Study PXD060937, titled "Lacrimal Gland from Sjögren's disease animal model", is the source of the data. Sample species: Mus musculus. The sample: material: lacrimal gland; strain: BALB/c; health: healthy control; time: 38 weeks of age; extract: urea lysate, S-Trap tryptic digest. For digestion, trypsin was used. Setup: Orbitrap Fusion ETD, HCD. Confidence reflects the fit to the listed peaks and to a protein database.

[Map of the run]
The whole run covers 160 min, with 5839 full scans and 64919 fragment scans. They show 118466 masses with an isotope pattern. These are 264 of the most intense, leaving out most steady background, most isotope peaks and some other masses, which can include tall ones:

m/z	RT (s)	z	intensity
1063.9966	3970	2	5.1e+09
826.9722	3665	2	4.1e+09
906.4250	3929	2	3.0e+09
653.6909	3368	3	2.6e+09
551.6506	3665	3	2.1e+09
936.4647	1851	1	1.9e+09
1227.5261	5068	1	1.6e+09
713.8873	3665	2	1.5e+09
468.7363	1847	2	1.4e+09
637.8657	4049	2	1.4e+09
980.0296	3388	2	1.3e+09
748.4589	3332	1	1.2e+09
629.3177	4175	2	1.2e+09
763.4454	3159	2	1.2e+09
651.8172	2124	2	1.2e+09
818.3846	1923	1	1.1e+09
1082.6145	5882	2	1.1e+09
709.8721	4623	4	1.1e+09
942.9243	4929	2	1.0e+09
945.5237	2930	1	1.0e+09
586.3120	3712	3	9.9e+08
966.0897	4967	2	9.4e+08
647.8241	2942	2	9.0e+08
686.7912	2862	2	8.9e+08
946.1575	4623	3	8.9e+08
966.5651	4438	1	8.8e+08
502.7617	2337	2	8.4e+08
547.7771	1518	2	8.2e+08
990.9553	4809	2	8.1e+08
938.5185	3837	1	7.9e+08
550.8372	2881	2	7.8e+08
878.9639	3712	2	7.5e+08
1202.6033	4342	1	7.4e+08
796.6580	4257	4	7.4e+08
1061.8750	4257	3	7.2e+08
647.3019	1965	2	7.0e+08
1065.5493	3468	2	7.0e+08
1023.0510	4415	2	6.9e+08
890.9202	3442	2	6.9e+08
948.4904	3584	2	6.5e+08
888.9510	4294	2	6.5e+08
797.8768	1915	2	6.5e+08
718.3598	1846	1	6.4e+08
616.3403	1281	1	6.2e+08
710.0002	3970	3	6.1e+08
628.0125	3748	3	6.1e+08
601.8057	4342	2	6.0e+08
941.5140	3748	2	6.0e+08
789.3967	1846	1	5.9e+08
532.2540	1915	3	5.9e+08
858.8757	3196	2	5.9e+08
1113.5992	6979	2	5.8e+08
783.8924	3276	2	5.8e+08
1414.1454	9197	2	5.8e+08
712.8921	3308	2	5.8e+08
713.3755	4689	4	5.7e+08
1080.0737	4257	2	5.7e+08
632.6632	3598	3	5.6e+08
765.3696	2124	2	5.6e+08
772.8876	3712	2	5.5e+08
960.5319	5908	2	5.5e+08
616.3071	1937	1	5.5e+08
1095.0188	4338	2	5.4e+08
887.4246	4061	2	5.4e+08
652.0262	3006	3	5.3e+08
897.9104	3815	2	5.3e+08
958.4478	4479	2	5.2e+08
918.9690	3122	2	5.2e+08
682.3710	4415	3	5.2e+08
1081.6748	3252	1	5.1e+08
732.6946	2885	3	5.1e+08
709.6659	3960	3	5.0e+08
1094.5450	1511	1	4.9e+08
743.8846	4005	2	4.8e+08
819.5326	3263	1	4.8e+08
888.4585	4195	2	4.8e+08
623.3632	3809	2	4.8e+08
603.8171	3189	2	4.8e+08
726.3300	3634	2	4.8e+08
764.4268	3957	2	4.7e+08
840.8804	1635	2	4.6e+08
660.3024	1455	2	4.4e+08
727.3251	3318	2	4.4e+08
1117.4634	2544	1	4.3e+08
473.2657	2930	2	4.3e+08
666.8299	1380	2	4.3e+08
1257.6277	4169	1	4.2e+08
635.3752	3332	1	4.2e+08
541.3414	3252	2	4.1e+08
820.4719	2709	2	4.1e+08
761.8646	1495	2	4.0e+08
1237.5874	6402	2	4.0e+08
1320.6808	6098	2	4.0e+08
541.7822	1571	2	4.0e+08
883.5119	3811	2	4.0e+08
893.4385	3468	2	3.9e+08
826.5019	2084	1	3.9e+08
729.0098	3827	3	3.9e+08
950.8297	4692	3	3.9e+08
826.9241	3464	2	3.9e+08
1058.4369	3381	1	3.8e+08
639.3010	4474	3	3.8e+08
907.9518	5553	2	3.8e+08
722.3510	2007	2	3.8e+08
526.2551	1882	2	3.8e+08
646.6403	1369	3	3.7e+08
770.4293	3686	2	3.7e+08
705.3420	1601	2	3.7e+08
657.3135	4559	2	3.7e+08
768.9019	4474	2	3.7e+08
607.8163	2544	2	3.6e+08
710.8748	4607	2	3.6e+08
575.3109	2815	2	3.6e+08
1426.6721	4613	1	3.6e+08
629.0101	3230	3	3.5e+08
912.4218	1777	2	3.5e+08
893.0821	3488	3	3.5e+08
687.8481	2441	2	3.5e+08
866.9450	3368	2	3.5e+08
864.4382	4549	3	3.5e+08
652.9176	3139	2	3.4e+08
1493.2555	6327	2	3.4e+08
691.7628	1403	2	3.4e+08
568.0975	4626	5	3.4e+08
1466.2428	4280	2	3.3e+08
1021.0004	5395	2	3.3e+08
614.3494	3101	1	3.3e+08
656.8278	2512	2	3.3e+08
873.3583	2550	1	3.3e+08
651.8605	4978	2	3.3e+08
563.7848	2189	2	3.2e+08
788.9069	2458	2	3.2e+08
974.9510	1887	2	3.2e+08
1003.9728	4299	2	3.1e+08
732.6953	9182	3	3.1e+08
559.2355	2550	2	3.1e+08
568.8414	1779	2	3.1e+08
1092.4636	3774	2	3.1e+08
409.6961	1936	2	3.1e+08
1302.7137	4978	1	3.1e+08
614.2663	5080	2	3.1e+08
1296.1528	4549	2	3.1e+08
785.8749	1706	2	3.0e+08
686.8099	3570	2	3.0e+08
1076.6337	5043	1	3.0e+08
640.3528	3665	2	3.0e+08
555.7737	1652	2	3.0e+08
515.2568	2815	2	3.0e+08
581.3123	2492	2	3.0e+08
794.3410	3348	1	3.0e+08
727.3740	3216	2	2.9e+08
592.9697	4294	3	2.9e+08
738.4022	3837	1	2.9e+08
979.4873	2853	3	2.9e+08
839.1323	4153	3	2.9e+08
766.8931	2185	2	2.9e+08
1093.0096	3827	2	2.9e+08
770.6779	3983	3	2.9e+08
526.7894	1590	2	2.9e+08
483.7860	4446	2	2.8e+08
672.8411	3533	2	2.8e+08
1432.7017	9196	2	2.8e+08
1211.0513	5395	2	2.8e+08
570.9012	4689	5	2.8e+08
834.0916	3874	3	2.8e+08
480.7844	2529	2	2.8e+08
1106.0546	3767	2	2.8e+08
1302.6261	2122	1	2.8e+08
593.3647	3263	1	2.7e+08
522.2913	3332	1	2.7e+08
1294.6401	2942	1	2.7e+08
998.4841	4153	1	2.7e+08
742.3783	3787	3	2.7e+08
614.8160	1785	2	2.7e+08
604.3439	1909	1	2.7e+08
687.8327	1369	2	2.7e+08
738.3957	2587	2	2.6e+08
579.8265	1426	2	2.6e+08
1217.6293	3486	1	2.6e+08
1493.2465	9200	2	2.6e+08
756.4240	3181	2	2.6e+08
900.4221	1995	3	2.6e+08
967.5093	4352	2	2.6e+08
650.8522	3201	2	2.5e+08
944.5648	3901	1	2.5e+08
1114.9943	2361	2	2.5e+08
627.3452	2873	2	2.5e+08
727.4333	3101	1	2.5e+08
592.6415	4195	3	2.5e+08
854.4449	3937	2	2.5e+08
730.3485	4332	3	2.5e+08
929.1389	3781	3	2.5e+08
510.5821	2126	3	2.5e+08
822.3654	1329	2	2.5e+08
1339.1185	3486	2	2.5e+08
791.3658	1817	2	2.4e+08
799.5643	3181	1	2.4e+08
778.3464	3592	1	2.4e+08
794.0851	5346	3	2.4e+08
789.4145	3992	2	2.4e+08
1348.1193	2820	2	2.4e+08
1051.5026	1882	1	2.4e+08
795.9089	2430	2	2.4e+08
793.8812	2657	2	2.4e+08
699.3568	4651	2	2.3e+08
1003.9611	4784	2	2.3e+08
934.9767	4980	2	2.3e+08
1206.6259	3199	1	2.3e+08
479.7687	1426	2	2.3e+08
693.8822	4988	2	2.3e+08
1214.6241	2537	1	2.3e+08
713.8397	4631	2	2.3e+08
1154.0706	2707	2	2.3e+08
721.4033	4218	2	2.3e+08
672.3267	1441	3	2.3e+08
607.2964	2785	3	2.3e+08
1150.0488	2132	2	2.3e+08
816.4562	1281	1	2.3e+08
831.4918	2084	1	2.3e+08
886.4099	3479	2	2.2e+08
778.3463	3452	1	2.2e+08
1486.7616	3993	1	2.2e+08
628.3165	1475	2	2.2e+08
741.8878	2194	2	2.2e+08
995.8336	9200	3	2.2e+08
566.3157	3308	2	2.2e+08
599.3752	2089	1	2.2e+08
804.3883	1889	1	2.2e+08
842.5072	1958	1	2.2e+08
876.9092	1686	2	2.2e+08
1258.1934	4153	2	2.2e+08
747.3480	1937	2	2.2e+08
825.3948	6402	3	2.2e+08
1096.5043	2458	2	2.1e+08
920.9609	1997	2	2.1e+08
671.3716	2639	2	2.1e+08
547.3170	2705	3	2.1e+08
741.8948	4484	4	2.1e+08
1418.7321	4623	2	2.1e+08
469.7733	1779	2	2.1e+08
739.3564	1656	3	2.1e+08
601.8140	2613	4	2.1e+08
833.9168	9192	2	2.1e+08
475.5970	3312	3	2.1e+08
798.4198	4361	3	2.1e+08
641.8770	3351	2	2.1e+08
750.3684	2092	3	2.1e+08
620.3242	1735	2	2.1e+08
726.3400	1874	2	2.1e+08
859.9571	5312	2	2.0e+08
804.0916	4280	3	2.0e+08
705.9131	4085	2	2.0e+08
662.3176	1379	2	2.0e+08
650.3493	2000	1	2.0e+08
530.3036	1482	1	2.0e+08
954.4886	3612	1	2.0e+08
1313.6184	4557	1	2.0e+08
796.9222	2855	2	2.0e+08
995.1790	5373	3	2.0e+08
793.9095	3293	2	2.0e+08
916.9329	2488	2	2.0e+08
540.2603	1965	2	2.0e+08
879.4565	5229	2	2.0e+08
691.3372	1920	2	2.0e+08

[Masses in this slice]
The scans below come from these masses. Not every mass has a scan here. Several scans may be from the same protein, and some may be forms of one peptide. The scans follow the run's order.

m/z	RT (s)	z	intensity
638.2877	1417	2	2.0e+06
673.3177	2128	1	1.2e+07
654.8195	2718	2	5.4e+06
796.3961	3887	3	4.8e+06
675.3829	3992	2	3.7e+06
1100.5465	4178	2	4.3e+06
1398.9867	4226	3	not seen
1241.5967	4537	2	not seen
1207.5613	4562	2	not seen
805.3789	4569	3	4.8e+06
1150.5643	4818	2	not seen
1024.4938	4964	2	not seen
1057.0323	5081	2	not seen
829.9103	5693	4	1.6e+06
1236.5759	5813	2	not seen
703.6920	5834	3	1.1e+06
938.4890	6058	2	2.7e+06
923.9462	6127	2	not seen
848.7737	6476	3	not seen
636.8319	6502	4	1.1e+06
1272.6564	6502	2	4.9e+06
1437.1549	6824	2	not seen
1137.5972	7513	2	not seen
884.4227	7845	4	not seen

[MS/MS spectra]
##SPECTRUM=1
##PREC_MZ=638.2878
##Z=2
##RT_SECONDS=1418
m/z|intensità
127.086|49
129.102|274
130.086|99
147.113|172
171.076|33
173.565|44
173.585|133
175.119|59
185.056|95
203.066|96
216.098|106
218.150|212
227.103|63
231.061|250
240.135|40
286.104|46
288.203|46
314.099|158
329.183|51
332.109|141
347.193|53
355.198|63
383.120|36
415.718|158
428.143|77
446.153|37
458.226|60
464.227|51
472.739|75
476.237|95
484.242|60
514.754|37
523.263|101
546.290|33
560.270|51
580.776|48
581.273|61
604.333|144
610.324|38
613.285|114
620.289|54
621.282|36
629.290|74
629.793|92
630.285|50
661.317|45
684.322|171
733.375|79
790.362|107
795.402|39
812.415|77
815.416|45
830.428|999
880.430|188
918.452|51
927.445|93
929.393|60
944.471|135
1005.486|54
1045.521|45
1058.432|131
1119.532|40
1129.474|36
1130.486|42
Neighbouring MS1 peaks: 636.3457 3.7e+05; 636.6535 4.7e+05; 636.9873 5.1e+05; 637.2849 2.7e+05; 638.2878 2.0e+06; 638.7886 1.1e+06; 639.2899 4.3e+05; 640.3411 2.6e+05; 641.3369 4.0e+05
Annotation: y(1)-H2O at 129.102, y(1)-NH3 at 130.086, y(1) at 147.113, a(2) at 203.066, TN internal at 216.098, y(2) at 218.150, PE internal at 227.103, b(2) at 231.061, b(3)-H2O at 314.099, y(3)-H2O at 329.183, b(3) at 332.109, y(3) at 347.193, PEK internal at 355.198, y(7)²⁺ at 415.718, b(4)-H2O at 428.143, b(4) at 446.153, y(4)-H2O at 458.226, y(8)-NH3²⁺ at 464.227, y(8)²⁺ at 472.739, y(4) at 476.237, PEKE internal at 484.242, y(9)-NH3²⁺ at 514.754, y(9)²⁺ at 523.263, y(10)²⁺ at 580.776, y(10)²⁺+i at 581.273, y(5) at 604.333, PEKEE internal at 613.285, parent-H2O²⁺ at 629.290, parent-H2O²⁺+i at 629.793, PEKEEA internal at 684.322, y(6) at 733.375, y(7)-H2O at 812.415, y(7) at 830.428, y(8)-NH3 at 927.445, b(8) at 929.393, y(8) at 944.471, y(9) at 1045.521, b(9) at 1058.432, b(10) at 1129.474, b(10)+i at 1130.486
Assignment: DDTNPEKEEAK, very high, 99%
Protein: Glutamine--tRNA ligase (Qars1, Q8BML9)

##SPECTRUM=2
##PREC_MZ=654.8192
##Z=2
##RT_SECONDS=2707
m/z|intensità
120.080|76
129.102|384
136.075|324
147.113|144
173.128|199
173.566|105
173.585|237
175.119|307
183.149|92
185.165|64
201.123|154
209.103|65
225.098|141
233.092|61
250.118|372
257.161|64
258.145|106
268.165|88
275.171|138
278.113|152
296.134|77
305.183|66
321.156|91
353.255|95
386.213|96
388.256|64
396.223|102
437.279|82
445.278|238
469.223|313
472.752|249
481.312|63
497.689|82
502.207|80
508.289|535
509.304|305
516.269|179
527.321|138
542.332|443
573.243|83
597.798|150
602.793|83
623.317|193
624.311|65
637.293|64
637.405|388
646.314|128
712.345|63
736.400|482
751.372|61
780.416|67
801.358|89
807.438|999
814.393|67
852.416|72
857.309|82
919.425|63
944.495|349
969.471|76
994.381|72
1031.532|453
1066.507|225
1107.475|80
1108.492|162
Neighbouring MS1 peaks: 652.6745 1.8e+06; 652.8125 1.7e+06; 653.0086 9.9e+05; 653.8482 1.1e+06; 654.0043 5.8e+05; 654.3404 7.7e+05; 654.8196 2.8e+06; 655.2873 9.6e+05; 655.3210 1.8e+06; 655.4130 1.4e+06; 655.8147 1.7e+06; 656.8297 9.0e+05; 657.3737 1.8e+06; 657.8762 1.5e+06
Annotation: Imm-Y at 136.075, y(1) at 175.119, HA internal at 209.103, SH internal at 225.098, a(2) at 250.118, b(2) at 278.113, SHA internal at 296.134, y(2)-NH3 at 321.156, y(8)²⁺ at 472.752, b(4) at 502.207, y(4) at 508.289, y(9)²⁺ at 516.269, b(5) at 573.243, y(10)²⁺ at 597.798, y(5) at 623.317, parent-NH3²⁺ at 646.314, y(6) at 736.400, b(7) at 801.358, y(7) at 807.438, y(8) at 944.495, y(9) at 1031.532
Assignment: NYSHALDGLYR, very high, 99%
Protein: Mitochondrial dicarboxylate carrier (Slc25a10, Q9QZD8)

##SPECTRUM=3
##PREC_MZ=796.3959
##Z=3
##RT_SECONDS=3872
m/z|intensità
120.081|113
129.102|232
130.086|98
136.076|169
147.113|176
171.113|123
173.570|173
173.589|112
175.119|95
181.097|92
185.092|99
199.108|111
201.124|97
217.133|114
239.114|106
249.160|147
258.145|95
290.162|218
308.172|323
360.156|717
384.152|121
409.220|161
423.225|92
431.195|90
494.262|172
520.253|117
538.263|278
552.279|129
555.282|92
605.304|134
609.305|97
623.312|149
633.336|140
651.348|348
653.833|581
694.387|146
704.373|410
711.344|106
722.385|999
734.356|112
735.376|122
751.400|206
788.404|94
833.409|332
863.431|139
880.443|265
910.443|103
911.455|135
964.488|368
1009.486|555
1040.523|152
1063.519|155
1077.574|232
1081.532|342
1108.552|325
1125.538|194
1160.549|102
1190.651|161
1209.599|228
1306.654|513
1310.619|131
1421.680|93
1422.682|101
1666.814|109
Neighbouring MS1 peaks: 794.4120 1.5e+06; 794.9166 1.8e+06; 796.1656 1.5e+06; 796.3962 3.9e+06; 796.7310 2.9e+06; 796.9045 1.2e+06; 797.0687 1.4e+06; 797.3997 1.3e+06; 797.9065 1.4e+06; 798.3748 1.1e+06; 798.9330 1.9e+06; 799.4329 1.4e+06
Annotation: Imm-F at 120.081, y(1)-H2O at 129.102, y(1)-NH3 at 130.086, y(1) at 147.113, y(9)²⁺ at 520.253, y(5)-H2O at 605.304, y(5) at 623.312, y(6)-H2O at 704.373, y(6) at 722.385, b(15)²⁺ at 833.409
Assignment: LITSQDEKNTFATDTVNFTNK, low, 40% / something unlisted, low, 60%
Protein: Protein phosphatase 1 regulatory subunit 3A (Ppp1r3a, Q99MR9), if the peptide is right

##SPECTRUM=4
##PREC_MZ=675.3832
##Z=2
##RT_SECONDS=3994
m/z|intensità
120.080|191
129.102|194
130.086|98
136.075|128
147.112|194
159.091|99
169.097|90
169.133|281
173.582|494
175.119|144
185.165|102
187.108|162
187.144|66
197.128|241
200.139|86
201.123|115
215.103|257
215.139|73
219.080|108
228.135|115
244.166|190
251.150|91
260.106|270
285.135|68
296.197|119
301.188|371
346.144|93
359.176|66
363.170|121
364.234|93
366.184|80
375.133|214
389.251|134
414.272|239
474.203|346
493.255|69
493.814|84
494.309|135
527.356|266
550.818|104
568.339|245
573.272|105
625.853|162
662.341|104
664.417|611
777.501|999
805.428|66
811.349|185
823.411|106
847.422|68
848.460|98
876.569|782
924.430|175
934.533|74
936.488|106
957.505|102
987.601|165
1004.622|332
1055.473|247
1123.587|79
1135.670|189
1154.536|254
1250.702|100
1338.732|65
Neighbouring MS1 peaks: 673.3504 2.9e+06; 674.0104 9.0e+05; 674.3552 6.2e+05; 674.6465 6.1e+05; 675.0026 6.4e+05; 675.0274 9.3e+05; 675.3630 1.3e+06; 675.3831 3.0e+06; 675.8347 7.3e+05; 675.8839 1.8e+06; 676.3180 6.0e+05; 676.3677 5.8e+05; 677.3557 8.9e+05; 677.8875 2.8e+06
Annotation: y(1)-H2O at 129.102, y(1)-NH3 at 130.086, y(1) at 147.112, a(2) at 187.108, QV-CO internal at 200.139, b(2) at 215.103, QV internal at 228.135, y(2) at 244.166, LH internal at 251.150, MQ internal at 260.106, y(3) at 301.188, b(3) at 346.144, MQV internal at 359.176, LHL internal at 364.234, DMQ internal at 375.133, y(7)²⁺ at 389.251, y(4) at 414.272, b(4) at 474.203, y(9)-NH3²⁺ at 494.309, y(5) at 527.356, y(10)²⁺ at 568.339, b(5) at 573.272, y(11)²⁺ at 625.853, y(6) at 664.417, y(7) at 777.501, b(7) at 823.411, y(8) at 876.569, y(9)-NH3 at 987.601, y(9) at 1004.622, y(10) at 1135.670, y(11) at 1250.702
Assignment: VDMQVLHLLGPK, very high, 99%
Protein: Glutamine--tRNA ligase (Qars1, Q8BML9)

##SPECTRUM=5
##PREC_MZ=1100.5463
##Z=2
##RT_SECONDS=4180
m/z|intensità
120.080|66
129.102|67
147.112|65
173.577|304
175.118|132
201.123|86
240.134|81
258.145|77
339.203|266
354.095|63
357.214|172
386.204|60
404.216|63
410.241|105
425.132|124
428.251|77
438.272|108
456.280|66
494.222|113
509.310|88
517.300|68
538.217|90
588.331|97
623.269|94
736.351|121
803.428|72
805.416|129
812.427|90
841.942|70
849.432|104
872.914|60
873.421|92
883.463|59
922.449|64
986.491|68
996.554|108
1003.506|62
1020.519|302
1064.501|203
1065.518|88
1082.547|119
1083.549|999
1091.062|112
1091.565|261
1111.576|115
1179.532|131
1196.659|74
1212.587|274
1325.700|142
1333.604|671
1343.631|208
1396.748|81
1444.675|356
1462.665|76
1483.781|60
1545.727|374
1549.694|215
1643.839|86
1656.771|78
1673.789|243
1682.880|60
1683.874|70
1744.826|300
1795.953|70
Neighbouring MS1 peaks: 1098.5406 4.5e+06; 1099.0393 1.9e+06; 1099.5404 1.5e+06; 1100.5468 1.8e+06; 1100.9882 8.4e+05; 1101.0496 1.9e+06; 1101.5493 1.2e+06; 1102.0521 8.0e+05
Annotation: a(2) at 129.102, y(1) at 175.118, VT internal at 201.123, GVT-H2O internal at 240.134, GVT internal at 258.145, b(4)-H2O at 339.203, b(4) at 357.214, b(5)-H2O at 438.272, b(5) at 456.280, y(4) at 494.222, b(6)-H2O at 509.310, y(5) at 623.269, y(6) at 736.351, y(7) at 849.432, y(15)²⁺ at 872.914, y(15)²⁺+i at 873.421, y(16)²⁺ at 922.449, y(8) at 986.491, y(9) at 1083.549, y(10) at 1212.587, y(11) at 1343.631, y(12) at 1444.675, y(13) at 1545.727, y(14)-NH3 at 1656.771, y(14) at 1673.789, y(15) at 1744.826
Assignment: VGVTVAQTTMEPHLLEAC[Methylthio]VR, very high, 98%
Protein: Glutamine--tRNA ligase (Qars1, Q8BML9)

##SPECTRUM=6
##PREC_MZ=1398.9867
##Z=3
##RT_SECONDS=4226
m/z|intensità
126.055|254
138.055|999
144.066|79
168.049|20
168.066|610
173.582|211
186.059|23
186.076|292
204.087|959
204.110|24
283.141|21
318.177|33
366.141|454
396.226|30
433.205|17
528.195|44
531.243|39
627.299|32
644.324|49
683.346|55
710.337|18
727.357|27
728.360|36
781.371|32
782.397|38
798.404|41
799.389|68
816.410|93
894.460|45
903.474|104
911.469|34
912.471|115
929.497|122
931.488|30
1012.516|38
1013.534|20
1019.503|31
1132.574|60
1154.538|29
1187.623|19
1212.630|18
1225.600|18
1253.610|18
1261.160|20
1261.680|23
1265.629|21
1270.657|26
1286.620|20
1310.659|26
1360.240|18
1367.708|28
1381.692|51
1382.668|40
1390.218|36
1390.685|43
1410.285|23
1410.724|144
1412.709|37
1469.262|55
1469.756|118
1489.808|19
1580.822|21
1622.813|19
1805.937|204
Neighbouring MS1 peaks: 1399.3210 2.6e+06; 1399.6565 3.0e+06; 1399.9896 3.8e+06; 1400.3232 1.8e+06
Annotation: HexNAc fragment at 138.055, HexNAc fragment at 144.066, HexNAc-2H2O at 168.066, HexNAc-H2O at 186.076, HexNAc at 204.087, PQG internal at 283.141, y(3) at 318.177, HexHexNAc at 366.141, IPQG internal at 396.226, y(4) at 433.205, Hex2HexNAc at 528.195, b(5) at 531.243, b(6)-NH3 at 627.299, b(6) at 644.324, y(6) at 683.346, b(7)-H2O at 727.357, y(15)-NH3²⁺ at 782.397, b(8)-H2O at 798.404, b(8)-NH3 at 799.389, b(8) at 816.410, y(17)-H2O²⁺ at 894.460, y(17)²⁺ at 903.474, y(8) at 911.469, b(9)-NH3 at 912.471, b(9) at 929.497, y(9) at 1012.516, y(11) at 1212.630, Y0²⁺ at 1367.708, y(13) at 1410.724, Y1²⁺ at 1469.262, Y1²⁺+i at 1469.756, y(15) at 1580.822, y(17) at 1805.937
Assignment: ISDTN[Glycan:HexNAc4Hex4]ITAIPQGLPTSLTEVHLDGNK, high, 90%
Protein: Decorin (Dcn, P28654)

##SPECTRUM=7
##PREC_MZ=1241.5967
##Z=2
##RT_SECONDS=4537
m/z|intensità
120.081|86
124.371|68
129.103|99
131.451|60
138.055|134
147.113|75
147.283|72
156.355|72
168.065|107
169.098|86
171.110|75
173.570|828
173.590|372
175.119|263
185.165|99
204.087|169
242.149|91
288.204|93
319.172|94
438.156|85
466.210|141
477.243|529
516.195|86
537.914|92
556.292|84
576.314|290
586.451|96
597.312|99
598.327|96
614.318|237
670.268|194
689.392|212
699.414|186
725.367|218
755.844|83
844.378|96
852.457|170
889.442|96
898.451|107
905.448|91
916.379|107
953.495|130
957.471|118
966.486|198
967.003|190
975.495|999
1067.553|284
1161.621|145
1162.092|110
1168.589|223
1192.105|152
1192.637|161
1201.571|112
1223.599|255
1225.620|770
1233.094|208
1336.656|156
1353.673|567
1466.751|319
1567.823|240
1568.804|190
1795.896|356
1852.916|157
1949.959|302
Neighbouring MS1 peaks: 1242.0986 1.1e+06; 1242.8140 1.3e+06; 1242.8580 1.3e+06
Annotation: y(1) at 175.119, a(2) at 185.165, LQ internal at 242.149, y(3) at 319.172, y(5) at 477.243, b(5)-NH3 at 516.195, y(6) at 576.314, b(7)-NH3 at 670.268, y(7) at 689.392, y(14)-NH3²⁺ at 725.367, y(8) at 852.457, y(17)-H2O²⁺ at 889.442, y(17)²⁺ at 898.451, y(9) at 953.495, y(19)-H2O²⁺ at 966.486, y(19)²⁺ at 975.495, y(10) at 1067.553, y(11) at 1168.589, y(12) at 1225.620, parent-NH3²⁺ at 1233.094, y(13)-NH3 at 1336.656, y(13) at 1353.673, y(14) at 1466.751, y(15) at 1567.823, y(17) at 1795.896, y(18) at 1852.916, y(19) at 1949.959
Assignment: VLGC[Methylthio]NPGPMTLQGTNTYLVGTGSR, very high, 99%
Protein: Endoribonuclease LACTB2 (Lactb2, Q99KR3)

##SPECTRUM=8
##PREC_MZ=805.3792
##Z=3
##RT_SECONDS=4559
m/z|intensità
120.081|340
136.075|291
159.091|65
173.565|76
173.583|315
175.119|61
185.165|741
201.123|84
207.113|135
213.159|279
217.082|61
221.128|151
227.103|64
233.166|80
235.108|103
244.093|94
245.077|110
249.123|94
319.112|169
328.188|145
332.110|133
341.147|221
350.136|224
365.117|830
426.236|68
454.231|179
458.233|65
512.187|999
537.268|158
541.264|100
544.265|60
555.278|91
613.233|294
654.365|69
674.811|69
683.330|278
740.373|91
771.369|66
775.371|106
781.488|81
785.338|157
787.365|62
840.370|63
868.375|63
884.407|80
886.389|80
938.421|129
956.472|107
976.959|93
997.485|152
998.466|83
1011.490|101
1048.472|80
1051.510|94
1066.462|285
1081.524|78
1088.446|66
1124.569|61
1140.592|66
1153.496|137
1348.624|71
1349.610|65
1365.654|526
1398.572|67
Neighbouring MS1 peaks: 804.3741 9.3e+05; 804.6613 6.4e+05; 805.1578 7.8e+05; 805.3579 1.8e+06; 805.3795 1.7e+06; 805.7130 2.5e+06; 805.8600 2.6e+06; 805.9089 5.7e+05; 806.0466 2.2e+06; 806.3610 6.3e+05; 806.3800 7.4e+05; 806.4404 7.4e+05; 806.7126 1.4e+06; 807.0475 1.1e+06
Annotation: Imm-Y at 136.075, y(1) at 175.119, a(2) at 207.113, b(2) at 235.108, b(3) at 350.136, y(12)-NH3²⁺ at 674.811, y(12)²⁺ at 683.330, y(12)-NH3 at 1348.624, y(12) at 1365.654
Assignment: YADLTEDQLPSC[Methylthio]ESLKDTIAR, low, 60% / something unlisted, low, 40%
Protein: Phosphoglycerate mutase 1 (Pgam1, Q9DBJ1), if the peptide is right

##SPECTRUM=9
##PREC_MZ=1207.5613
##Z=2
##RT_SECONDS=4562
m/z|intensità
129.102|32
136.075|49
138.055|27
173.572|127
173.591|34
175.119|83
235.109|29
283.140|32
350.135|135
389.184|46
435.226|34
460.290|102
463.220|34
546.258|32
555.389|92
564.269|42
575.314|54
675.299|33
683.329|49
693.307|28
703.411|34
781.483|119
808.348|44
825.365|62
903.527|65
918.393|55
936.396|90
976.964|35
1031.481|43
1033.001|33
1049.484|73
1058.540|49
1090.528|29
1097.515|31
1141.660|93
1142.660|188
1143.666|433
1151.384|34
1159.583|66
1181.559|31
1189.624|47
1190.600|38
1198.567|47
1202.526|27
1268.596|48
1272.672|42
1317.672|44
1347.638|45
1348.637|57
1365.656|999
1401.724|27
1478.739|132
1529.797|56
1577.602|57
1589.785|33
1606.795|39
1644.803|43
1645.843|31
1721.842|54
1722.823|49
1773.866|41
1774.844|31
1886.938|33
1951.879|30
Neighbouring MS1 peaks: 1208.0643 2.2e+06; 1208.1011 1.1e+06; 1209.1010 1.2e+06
Annotation: Imm-Y at 136.075, y(1) at 175.119, b(2) at 235.109, b(3) at 350.135, a(4) at 435.226, y(4) at 460.290, b(4) at 463.220, b(5)-H2O at 546.258, b(5) at 564.269, y(5) at 575.314, b(6)-H2O at 675.299, y(12)²⁺ at 683.329, b(6) at 693.307, y(6) at 703.411, b(7) at 808.348, y(8) at 903.527, b(8)-H2O at 918.393, b(8) at 936.396, b(9)-H2O at 1031.481, y(18)²⁺ at 1033.001, b(9) at 1049.484, y(19)²⁺ at 1090.528, y(10) at 1181.559, parent-H2O²⁺ at 1198.567, y(11) at 1268.596, y(12)-H2O at 1347.638, y(12)-NH3 at 1348.637, y(12) at 1365.656, y(13) at 1478.739, y(14)-NH3 at 1589.785, y(14) at 1606.795, y(15) at 1721.842
Assignment: YADLTEDQLPSC[Methylthio]ESLKDTIAR, very high, 99%
Protein: Phosphoglycerate mutase 1 (Pgam1, Q9DBJ1)

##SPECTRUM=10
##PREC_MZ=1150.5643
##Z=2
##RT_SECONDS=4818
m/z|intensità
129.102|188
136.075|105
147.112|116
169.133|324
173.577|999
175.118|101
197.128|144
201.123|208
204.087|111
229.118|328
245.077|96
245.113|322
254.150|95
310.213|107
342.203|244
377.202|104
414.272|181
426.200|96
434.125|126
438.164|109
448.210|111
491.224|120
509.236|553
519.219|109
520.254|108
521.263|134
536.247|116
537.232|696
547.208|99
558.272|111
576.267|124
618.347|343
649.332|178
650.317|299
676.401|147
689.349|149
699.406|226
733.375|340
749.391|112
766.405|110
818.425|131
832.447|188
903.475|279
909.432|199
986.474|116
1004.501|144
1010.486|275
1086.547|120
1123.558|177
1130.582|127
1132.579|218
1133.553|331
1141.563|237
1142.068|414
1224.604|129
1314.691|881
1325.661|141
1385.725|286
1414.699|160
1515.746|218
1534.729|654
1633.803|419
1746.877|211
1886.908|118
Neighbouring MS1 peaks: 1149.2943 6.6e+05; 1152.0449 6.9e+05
Annotation: y(1)-H2O at 129.102, y(1) at 147.112, PV-CO internal at 169.133, PV internal at 197.128, GPV internal at 254.150, PVL internal at 310.213, y(3) at 377.202, b(5)-NH3 at 438.164, b(6)-H2O at 536.247, b(6)-NH3 at 537.232, y(5) at 618.347, b(7)-H2O at 649.332, b(7)-NH3 at 650.317, y(6) at 733.375, b(8)-NH3 at 749.391, b(8) at 766.405, y(7) at 832.447, y(8) at 903.475, y(21)²⁺ at 1086.547, parent-H2O²⁺ at 1141.563, parent-NH3²⁺ at 1142.068, y(12) at 1314.691, y(13) at 1385.725, y(14) at 1534.729, y(15) at 1633.803, y(16) at 1746.877
Assignment: QGN[Deamidated]GPVLVC[Methylthio]APSNIAVDQLTEK, very high, 99%
Protein: Regulator of nonsense transcripts 1 (Upf1, Q9EPU0)

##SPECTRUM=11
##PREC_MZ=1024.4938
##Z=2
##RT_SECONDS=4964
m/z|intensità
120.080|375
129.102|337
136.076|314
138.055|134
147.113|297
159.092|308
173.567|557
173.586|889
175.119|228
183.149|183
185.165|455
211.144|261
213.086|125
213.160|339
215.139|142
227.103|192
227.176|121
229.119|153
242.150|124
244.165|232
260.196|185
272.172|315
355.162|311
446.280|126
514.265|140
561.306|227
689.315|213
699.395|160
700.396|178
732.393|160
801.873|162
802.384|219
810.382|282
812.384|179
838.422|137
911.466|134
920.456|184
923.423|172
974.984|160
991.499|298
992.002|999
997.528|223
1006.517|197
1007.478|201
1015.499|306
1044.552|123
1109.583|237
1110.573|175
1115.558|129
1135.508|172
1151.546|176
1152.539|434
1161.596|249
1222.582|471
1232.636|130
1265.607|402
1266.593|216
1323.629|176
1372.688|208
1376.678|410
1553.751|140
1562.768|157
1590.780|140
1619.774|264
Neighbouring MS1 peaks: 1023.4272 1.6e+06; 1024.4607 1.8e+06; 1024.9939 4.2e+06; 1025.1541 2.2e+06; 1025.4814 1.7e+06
Annotation: y(1)-H2O at 129.102, y(1) at 147.113, Imm-W at 159.092, a(2) at 185.165, b(2) at 213.160, y(2) at 260.196, PEQ internal at 355.162, y(3) at 446.280, VDWL internal at 514.265, y(4) at 561.306, y(13)-NH3²⁺ at 801.873, y(13)²⁺ at 810.382, y(7) at 923.423, b(9)-H2O at 1006.517, parent-H2O²⁺ at 1015.499, y(9)-NH3 at 1135.508, y(9) at 1152.539, y(10) at 1265.607, y(13) at 1619.774
Assignment: VITDPEQLQTC[Methylthio]NVDWLK, very high, 99%
Protein: D-2-hydroxyglutarate dehydrogenase, mitochondrial (D2hgdh, Q8CIM3)

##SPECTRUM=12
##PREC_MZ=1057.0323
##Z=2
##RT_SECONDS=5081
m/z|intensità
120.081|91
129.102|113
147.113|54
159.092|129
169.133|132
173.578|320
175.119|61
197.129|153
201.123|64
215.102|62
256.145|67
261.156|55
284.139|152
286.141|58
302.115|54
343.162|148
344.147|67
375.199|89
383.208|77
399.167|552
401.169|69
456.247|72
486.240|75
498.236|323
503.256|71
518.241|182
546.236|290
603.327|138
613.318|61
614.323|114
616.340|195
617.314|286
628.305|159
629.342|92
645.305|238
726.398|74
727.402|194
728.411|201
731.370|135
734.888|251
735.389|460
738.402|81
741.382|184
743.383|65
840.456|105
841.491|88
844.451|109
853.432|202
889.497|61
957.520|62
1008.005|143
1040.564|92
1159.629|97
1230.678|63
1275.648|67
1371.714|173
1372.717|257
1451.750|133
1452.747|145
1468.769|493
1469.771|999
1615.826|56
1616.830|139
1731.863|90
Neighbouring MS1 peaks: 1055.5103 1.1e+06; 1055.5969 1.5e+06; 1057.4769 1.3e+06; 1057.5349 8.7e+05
Annotation: Imm-F at 120.081, y(1)-H2O at 129.102, y(1) at 147.113, Imm-W at 159.092, a(2) at 169.133, b(2) at 197.129, y(2) at 261.156, y(3) at 375.199, b(3) at 383.208, PWD internal at 399.167, b(4) at 498.236, y(4) at 503.256, PWDF internal at 546.236, y(5) at 616.340, b(5) at 645.305, y(6) at 731.370, y(13)²⁺ at 734.888, y(7) at 844.451, y(9)-H2O at 1040.564, y(10) at 1159.629, y(12) at 1371.714, y(12)+i at 1372.717, y(13)-NH3 at 1451.750, y(13)-NH3+i at 1452.747, y(13) at 1468.769, y(14) at 1615.826
Assignment: VPWDFPPDTTLLDLQNNK, very high, 99%
Protein: Decorin (Dcn, P28654)

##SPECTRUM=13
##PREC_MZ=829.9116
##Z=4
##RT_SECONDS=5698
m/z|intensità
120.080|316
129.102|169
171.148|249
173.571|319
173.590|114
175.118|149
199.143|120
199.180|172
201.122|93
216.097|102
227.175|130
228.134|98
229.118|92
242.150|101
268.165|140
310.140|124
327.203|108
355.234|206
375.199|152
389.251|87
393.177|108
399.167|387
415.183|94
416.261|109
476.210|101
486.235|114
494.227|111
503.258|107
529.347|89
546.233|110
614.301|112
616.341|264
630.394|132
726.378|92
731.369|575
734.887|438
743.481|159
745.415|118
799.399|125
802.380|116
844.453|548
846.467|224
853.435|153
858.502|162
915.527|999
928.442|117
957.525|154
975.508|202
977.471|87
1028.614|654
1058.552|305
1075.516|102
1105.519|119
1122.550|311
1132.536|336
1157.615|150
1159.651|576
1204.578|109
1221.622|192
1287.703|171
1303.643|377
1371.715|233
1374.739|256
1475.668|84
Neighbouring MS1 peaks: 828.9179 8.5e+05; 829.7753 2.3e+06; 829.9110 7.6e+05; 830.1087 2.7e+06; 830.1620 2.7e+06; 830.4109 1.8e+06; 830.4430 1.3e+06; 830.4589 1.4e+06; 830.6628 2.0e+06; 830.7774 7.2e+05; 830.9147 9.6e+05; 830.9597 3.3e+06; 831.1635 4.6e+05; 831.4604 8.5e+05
Compared with scan 12, this peptide measures about 1203.57 Da heavier. The peaks in common include that scan's y(3), y(4), y(5), y(6), y(7), y(12) and y(13)²⁺.
Annotation: Imm-F at 120.080, y(1)-H2O at 129.102, a(2) at 171.148, b(2) at 199.143, PPD internal at 310.140, b(3) at 327.203, y(3) at 375.199, PWD internal at 399.167, PDTT internal at 415.183, y(4)-NH3 at 486.235, y(4) at 503.258, PWDF internal at 546.233, y(5) at 616.341, y(13)-NH3²⁺ at 726.378, y(6) at 731.369, y(13)²⁺ at 734.887, y(7) at 844.453, b(11) at 1204.578, b(12) at 1303.643, y(12) at 1371.715
Assignment: VVQC[Methylthio]SDLGLDKVPWDFPPDTTLLDLQNNK, high, 90%
Protein: Decorin (Dcn, P28654)

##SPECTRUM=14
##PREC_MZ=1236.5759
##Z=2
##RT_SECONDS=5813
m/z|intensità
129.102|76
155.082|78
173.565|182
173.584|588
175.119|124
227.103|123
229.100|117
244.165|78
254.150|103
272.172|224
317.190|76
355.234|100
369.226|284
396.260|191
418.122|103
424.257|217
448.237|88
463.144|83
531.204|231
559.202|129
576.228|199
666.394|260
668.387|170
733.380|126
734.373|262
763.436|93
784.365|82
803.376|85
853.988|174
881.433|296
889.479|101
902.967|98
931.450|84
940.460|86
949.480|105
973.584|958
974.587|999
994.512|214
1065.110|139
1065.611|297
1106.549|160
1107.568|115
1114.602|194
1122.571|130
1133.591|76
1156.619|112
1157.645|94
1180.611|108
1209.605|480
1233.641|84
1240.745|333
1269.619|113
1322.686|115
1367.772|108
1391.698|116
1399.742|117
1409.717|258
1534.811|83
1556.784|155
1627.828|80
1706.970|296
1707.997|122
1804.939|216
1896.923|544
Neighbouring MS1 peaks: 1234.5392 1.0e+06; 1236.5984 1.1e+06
Annotation: y(1) at 175.119, y(3) at 317.190, y(4) at 448.237, b(5) at 463.144, b(6)-NH3 at 559.202, b(6) at 576.228, y(8) at 881.433, y(17)-NH3²⁺ at 940.460, y(9) at 994.512, y(10) at 1122.571, y(11) at 1209.605, y(12) at 1322.686, y(13)-H2O at 1391.698, y(13) at 1409.717, y(14) at 1556.784, y(17) at 1896.923
Assignment: AC[Methylthio]GANLPENFSISQIFSQAMAAR, very high, 99%
Protein: Bifunctional epoxide hydrolase 2 (Ephx2, P34914)

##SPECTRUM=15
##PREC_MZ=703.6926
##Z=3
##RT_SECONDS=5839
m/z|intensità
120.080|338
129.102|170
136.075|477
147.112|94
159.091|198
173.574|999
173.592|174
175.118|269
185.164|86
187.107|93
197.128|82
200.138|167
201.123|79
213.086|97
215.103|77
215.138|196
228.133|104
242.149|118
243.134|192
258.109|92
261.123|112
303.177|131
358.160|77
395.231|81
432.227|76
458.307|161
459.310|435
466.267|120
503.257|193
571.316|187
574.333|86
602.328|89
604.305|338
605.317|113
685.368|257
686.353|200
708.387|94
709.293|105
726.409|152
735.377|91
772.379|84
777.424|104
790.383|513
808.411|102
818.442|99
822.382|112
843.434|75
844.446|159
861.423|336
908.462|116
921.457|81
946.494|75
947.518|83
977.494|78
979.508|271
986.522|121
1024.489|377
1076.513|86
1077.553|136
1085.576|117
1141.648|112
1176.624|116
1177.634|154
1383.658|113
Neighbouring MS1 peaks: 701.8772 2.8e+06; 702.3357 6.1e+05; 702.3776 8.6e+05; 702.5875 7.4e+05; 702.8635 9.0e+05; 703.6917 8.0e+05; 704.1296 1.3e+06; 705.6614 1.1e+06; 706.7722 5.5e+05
Annotation: Imm-Y at 136.075, Imm-W at 159.091, y(1) at 175.118, a(2) at 215.138, LGA internal at 242.149, b(2) at 243.134, y(2) at 303.177, b(4)-H2O at 395.231, y(3) at 432.227, b(5)-H2O at 466.267, y(4) at 503.257, y(5) at 604.305, b(7)-H2O at 708.387, b(7) at 726.409, y(6)-H2O at 772.379, y(6) at 790.383, y(7) at 861.423, b(9) at 986.522, y(8) at 1024.489, b(10) at 1085.576, y(11) at 1383.658
Assignment: ELLGALEPYVYAWTAEQR, very high, 99%
Protein: D-2-hydroxyglutarate dehydrogenase, mitochondrial (D2hgdh, Q8CIM3)

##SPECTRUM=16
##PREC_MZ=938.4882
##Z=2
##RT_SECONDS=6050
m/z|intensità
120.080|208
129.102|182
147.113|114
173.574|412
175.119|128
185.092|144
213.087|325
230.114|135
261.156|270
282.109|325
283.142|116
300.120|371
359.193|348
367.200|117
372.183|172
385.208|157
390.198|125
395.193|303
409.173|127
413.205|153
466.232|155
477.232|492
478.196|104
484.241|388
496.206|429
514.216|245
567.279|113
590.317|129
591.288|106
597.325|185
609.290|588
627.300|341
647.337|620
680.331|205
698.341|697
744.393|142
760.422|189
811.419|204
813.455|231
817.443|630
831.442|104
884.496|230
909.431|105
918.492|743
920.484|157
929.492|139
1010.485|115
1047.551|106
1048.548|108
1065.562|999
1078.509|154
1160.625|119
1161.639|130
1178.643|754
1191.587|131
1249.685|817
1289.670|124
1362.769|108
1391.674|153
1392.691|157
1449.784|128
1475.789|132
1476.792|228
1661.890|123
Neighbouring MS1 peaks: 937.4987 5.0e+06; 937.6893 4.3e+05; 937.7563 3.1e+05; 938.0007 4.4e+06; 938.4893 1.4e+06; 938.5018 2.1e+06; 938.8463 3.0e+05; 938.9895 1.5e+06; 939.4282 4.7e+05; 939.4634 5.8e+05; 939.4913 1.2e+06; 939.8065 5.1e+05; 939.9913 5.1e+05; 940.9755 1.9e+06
Annotation: Imm-F at 120.080, y(1)-H2O at 129.102, y(1) at 147.113, PD-CO internal at 185.092, PD internal at 213.087, y(2) at 261.156, PDS-H2O internal at 282.109, PDS internal at 300.120, y(3) at 390.198, b(4)-H2O at 409.173, PDSL internal at 413.205, y(4) at 477.232, PDSLA internal at 484.241, b(5)-H2O at 496.206, b(5) at 514.216, y(5) at 590.317, PDSLAL internal at 597.325, b(6)-H2O at 609.290, b(6) at 627.300, y(6) at 647.337, b(7)-H2O at 680.331, b(7) at 698.341, y(7) at 760.422, b(8) at 811.419, y(8) at 817.443, y(16)²⁺ at 831.442, y(9) at 918.492, parent-H2O²⁺ at 929.492, y(10)-H2O at 1047.551, y(10)-H2O+i at 1048.548, y(10) at 1065.562, y(11)-H2O at 1160.625, y(11) at 1178.643, y(12) at 1249.685, y(13) at 1362.769, y(16) at 1661.890
Assignment: [Acetyl]-ATPDSLALFTGLGLSENK, very high, 99%
Protein: Glutamine--tRNA ligase (Qars1, Q8BML9)

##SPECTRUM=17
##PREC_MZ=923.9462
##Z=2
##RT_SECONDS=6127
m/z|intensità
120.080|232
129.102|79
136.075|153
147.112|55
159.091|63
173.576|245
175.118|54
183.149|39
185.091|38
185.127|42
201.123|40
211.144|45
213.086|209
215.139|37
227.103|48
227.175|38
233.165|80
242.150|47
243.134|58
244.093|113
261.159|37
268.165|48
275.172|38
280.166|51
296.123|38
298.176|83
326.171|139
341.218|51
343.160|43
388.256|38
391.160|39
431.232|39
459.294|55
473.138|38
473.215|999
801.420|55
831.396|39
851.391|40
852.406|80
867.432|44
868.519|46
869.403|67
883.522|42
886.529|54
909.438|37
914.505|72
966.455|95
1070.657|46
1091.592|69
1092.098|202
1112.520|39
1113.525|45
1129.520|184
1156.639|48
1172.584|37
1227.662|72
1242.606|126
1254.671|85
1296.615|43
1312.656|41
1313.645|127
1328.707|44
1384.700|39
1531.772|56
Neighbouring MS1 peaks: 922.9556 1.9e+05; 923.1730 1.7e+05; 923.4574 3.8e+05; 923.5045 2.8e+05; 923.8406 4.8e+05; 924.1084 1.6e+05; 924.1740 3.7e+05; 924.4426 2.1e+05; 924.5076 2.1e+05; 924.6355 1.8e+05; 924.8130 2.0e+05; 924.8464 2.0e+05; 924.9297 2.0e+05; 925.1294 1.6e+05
Annotation: Imm-F at 120.080, Imm-Y at 136.075, y(1) at 175.118, y(8) at 852.406, y(9) at 966.455, y(10) at 1129.520, y(11) at 1242.606, y(12)-NH3 at 1296.615, y(12) at 1313.645
Assignment: TDGFLALYNGLSASLC[Methylthio]R, high, 90%
Protein: Mitochondrial dicarboxylate carrier (Slc25a10, Q9QZD8)

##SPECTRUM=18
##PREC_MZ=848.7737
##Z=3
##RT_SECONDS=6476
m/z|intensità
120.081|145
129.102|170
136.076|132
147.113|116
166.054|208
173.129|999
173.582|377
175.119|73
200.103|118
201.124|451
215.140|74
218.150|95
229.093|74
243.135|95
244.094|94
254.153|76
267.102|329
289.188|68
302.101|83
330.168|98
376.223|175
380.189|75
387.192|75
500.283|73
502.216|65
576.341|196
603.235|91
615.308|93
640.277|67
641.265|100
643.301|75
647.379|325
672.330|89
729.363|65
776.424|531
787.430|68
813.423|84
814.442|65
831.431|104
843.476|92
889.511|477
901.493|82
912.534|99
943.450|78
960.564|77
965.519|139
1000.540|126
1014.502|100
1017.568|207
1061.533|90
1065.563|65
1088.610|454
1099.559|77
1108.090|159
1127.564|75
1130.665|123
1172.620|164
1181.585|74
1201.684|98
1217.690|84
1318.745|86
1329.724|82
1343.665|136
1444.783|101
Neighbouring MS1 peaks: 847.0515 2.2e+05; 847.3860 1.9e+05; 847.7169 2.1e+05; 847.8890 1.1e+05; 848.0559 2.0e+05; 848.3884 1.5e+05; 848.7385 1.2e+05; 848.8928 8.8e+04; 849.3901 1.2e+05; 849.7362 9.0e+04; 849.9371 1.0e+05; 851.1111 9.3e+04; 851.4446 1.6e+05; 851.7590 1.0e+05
Annotation: y(1)-H2O at 129.102, y(1) at 147.113, a(2) at 173.129, b(2) at 201.124, LE-CO internal at 215.140, y(2) at 218.150, LE internal at 243.135, DQ internal at 244.094, y(3) at 289.188, EGD internal at 302.101, b(3) at 330.168, y(4) at 376.223, b(4) at 387.192, y(10)-H2O²⁺ at 500.283, b(5) at 502.216, y(6) at 576.341, b(6) at 615.308, y(7) at 647.379, b(12)²⁺ at 672.330, y(8) at 776.424, y(16)²⁺ at 843.476, y(9) at 889.511, y(18)²⁺ at 965.519, y(10)-NH3 at 1000.540, y(10) at 1017.568, y(11) at 1088.610, y(21)-NH3²⁺ at 1099.559, y(21)²⁺ at 1108.090, y(22)²⁺ at 1172.620, y(12) at 1201.684, y(13) at 1329.724, b(12) at 1343.665, y(14) at 1444.783
Assignment: SLEGDLEDLKDQIAQLEASLSAAK, very high, 99%
Protein: Lamin-B1 (Lmnb1, P14733)

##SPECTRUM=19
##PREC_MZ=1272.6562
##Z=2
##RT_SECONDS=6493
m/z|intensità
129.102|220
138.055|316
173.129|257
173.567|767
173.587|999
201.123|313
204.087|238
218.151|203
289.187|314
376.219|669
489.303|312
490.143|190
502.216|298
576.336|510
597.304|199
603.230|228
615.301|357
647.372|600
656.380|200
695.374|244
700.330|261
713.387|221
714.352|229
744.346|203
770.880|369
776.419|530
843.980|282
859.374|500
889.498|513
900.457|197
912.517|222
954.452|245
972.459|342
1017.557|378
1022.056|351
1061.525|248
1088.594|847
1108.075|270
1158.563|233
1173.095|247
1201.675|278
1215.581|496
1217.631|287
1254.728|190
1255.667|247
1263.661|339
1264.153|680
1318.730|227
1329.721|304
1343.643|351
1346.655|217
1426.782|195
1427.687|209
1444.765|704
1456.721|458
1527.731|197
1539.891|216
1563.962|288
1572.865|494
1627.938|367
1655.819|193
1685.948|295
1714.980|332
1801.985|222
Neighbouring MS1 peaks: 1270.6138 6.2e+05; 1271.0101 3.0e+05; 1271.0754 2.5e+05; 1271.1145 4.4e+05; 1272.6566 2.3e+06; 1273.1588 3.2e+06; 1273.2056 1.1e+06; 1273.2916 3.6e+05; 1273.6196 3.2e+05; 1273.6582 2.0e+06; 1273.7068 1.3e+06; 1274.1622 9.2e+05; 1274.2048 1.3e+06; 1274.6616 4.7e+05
Same neutral mass as scan 18, at another charge and at about the same time. Shared peaks include that scan's y(8), y(9), y(10), y(11), y(12), y(13), y(14) and y(21)²⁺.
Annotation: y(1)-H2O at 129.102, a(2) at 173.129, b(2) at 201.123, y(2) at 218.151, y(3) at 289.187, y(4) at 376.219, y(5) at 489.303, b(5) at 502.216, y(6) at 576.336, b(6) at 615.301, y(7) at 647.372, b(7) at 744.346, y(8) at 776.419, b(8) at 859.374, y(9) at 889.498, b(9)-H2O at 954.452, b(9) at 972.459, y(10) at 1017.557, y(19)²⁺ at 1022.056, y(11) at 1088.594, y(21)²⁺ at 1108.075, y(12) at 1201.675, b(11) at 1215.581, parent-H2O²⁺ at 1263.661, parent-NH3²⁺ at 1264.153, y(13) at 1329.721, b(12) at 1343.643, y(14) at 1444.765, b(13) at 1456.721, y(15) at 1572.865, b(15) at 1655.819, y(16) at 1685.948
Assignment: SLEGDLEDLKDQIAQLEASLSAAK, very high, 99%
Protein: Lamin-B1 (Lmnb1, P14733)

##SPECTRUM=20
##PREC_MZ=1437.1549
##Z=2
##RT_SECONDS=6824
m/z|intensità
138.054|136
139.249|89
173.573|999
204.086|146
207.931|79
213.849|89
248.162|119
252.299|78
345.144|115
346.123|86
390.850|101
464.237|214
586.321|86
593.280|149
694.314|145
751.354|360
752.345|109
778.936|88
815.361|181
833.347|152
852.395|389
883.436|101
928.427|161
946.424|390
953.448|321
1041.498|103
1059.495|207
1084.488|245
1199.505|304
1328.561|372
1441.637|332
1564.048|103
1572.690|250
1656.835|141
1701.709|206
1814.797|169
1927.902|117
Annotation: y(2) at 248.162, TQD internal at 345.144, DET internal at 346.123, y(4) at 464.237, y(5) at 593.280, y(6) at 694.314, y(7) at 751.354, y(8) at 852.395, b(8) at 946.424, y(9) at 953.448, b(9)-H2O at 1041.498, b(9) at 1059.495, y(10) at 1084.488, y(11) at 1199.505, y(12) at 1328.561, y(13) at 1441.637, y(14) at 1572.690, y(15) at 1701.709, y(16) at 1814.797, y(17) at 1927.902
Assignment: LIDETQDMLLEMLEDMTTGTESETK, very high, 99%
Protein: E3 ubiquitin-protein ligase UBR4 (Ubr4, A2AN08)

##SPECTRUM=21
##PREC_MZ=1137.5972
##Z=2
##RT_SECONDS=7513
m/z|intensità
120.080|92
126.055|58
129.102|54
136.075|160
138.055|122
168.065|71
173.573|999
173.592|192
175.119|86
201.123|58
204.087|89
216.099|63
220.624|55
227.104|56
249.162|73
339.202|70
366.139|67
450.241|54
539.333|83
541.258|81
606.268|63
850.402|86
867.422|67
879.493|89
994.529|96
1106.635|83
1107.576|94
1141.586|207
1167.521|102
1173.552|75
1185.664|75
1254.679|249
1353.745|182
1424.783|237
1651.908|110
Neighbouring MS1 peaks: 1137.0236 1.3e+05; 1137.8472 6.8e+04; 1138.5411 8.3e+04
Annotation: Imm-F at 120.080, Imm-Y at 136.075, y(1) at 175.119, a(2) at 249.162, b(5)-NH3 at 606.268, b(7) at 850.402, y(7) at 879.493, y(8) at 994.529, y(9) at 1141.586, y(10) at 1254.679, y(11) at 1353.745, y(12) at 1424.783, y(14) at 1651.908
Assignment: YISMQNLAVIFDLLLDSYR, high, 90%
Protein: Brefeldin A-inhibited guanine nucleotide-exchange protein 3 (Arfgef3, Q3UGY8)

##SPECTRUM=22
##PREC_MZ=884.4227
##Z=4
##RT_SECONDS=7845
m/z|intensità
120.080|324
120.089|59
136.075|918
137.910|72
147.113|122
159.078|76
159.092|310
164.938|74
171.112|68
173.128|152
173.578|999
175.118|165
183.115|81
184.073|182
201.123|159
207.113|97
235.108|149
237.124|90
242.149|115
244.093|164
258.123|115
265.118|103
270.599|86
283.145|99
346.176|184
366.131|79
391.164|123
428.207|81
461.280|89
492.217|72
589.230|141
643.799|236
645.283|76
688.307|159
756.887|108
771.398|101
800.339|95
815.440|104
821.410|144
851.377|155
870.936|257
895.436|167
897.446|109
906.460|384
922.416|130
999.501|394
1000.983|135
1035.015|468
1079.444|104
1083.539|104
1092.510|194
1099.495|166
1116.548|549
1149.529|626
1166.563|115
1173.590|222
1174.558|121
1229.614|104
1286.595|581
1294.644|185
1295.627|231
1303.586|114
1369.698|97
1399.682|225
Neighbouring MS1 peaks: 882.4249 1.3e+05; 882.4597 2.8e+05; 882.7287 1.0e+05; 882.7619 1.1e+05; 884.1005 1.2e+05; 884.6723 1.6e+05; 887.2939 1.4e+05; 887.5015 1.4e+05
Annotation: Imm-F at 120.080, Imm-Y at 136.075, AS internal at 159.078, Imm-W at 159.092, AV internal at 171.112, a(2) at 173.128, y(1) at 175.118, b(2)-H2O at 183.115, b(2) at 201.123, YA-CO internal at 207.113, YA internal at 235.108, TY-CO internal at 237.124, QL internal at 242.149, DQ internal at 244.093, AW internal at 258.123, TY internal at 265.118, b(3)-H2O at 346.176, SDY internal at 366.131, FDQ internal at 391.164, y(4) at 589.230, y(11)²⁺ at 643.799, y(5) at 688.307, y(13)²⁺ at 756.887, b(7) at 800.339, y(14)²⁺ at 821.410, y(6) at 851.377, y(15)²⁺ at 870.936, y(16)-H2O²⁺ at 897.446, y(16)²⁺ at 906.460, y(7) at 922.416, y(17)²⁺ at 999.501, y(18)²⁺ at 1035.015, y(9) at 1092.510, y(19)²⁺ at 1116.548, y(10) at 1149.529, y(11) at 1286.595, y(22)²⁺ at 1294.644, b(11) at 1303.586, y(12) at 1399.682
Assignment: VTYASDYFDQLYAWAVELIHGGLAYVC[Methylthio]HQR, very high, 99%
Protein: Glutamine--tRNA ligase (Qars1, Q8BML9)

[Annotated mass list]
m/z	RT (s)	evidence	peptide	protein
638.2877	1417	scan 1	DDTNPEKEEAK	Qars1
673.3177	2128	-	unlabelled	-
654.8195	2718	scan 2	NYSHALDGLYR	Slc25a10
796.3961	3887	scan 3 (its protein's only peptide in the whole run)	LITSQDEKNTFATDTVNFTNK (only a guess)	Ppp1r3a, if the peptide is right (rests on one peptide)
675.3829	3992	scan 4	VDMQVLHLLGPK	Qars1
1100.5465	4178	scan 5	VGVTVAQTTMEPHLLEAC[Methylthio]VR	Qars1
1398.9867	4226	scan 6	ISDTN[Glycan:HexNAc4Hex4]ITAIPQGLPTSLTEVHLDGNK	Dcn
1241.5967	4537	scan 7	VLGC[Methylthio]NPGPMTLQGTNTYLVGTGSR	Lactb2
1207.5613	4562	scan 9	YADLTEDQLPSC[Methylthio]ESLKDTIAR	Pgam1
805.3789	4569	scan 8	YADLTEDQLPSC[Methylthio]ESLKDTIAR (uncertain)	Pgam1, if the peptide is right
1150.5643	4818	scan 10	QGN[Deamidated]GPVLVC[Methylthio]APSNIAVDQLTEK	Upf1
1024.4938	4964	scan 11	VITDPEQLQTC[Methylthio]NVDWLK	D2hgdh
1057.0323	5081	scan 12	VPWDFPPDTTLLDLQNNK	Dcn
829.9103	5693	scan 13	VVQC[Methylthio]SDLGLDKVPWDFPPDTTLLDLQNNK	Dcn
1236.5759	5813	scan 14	AC[Methylthio]GANLPENFSISQIFSQAMAAR	Ephx2
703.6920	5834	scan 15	ELLGALEPYVYAWTAEQR	D2hgdh
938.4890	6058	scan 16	[Acetyl]-ATPDSLALFTGLGLSENK	Qars1
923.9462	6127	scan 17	TDGFLALYNGLSASLC[Methylthio]R	Slc25a10
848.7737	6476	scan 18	SLEGDLEDLKDQIAQLEASLSAAK	Lmnb1
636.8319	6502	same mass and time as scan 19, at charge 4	SLEGDLEDLKDQIAQLEASLSAAK	Lmnb1
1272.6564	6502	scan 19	SLEGDLEDLKDQIAQLEASLSAAK	Lmnb1
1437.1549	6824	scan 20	LIDETQDMLLEMLEDMTTGTESETK	Ubr4
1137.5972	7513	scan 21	YISMQNLAVIFDLLLDSYR	Arfgef3
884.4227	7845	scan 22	VTYASDYFDQLYAWAVELIHGGLAYVC[Methylthio]HQR	Qars1

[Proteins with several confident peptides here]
- Scans 1, 4, 5, 16 and 22: 5 peptides of Glutamine--tRNA ligase (Qars1, Q8BML9). These scans cover residues 2-19, 169-180, 303-313, 332-361 and 539-558 of its 775 residues.
- Scans 2 and 17: 2 peptides of Mitochondrial dicarboxylate carrier (Slc25a10, Q9QZD8). These scans cover residues 53-69 and 139-149 of its 287 residues.
- Scans 6, 12 and 13: 3 peptides of Decorin (Dcn, P28654). These scans cover residues 59-87 and 202-227 of its 354 residues.
- Scans 11 and 15: 2 peptides of D-2-hydroxyglutarate dehydrogenase, mitochondrial (D2hgdh, Q8CIM3). These scans cover residues 92-108 and 466-483 of its 535 residues.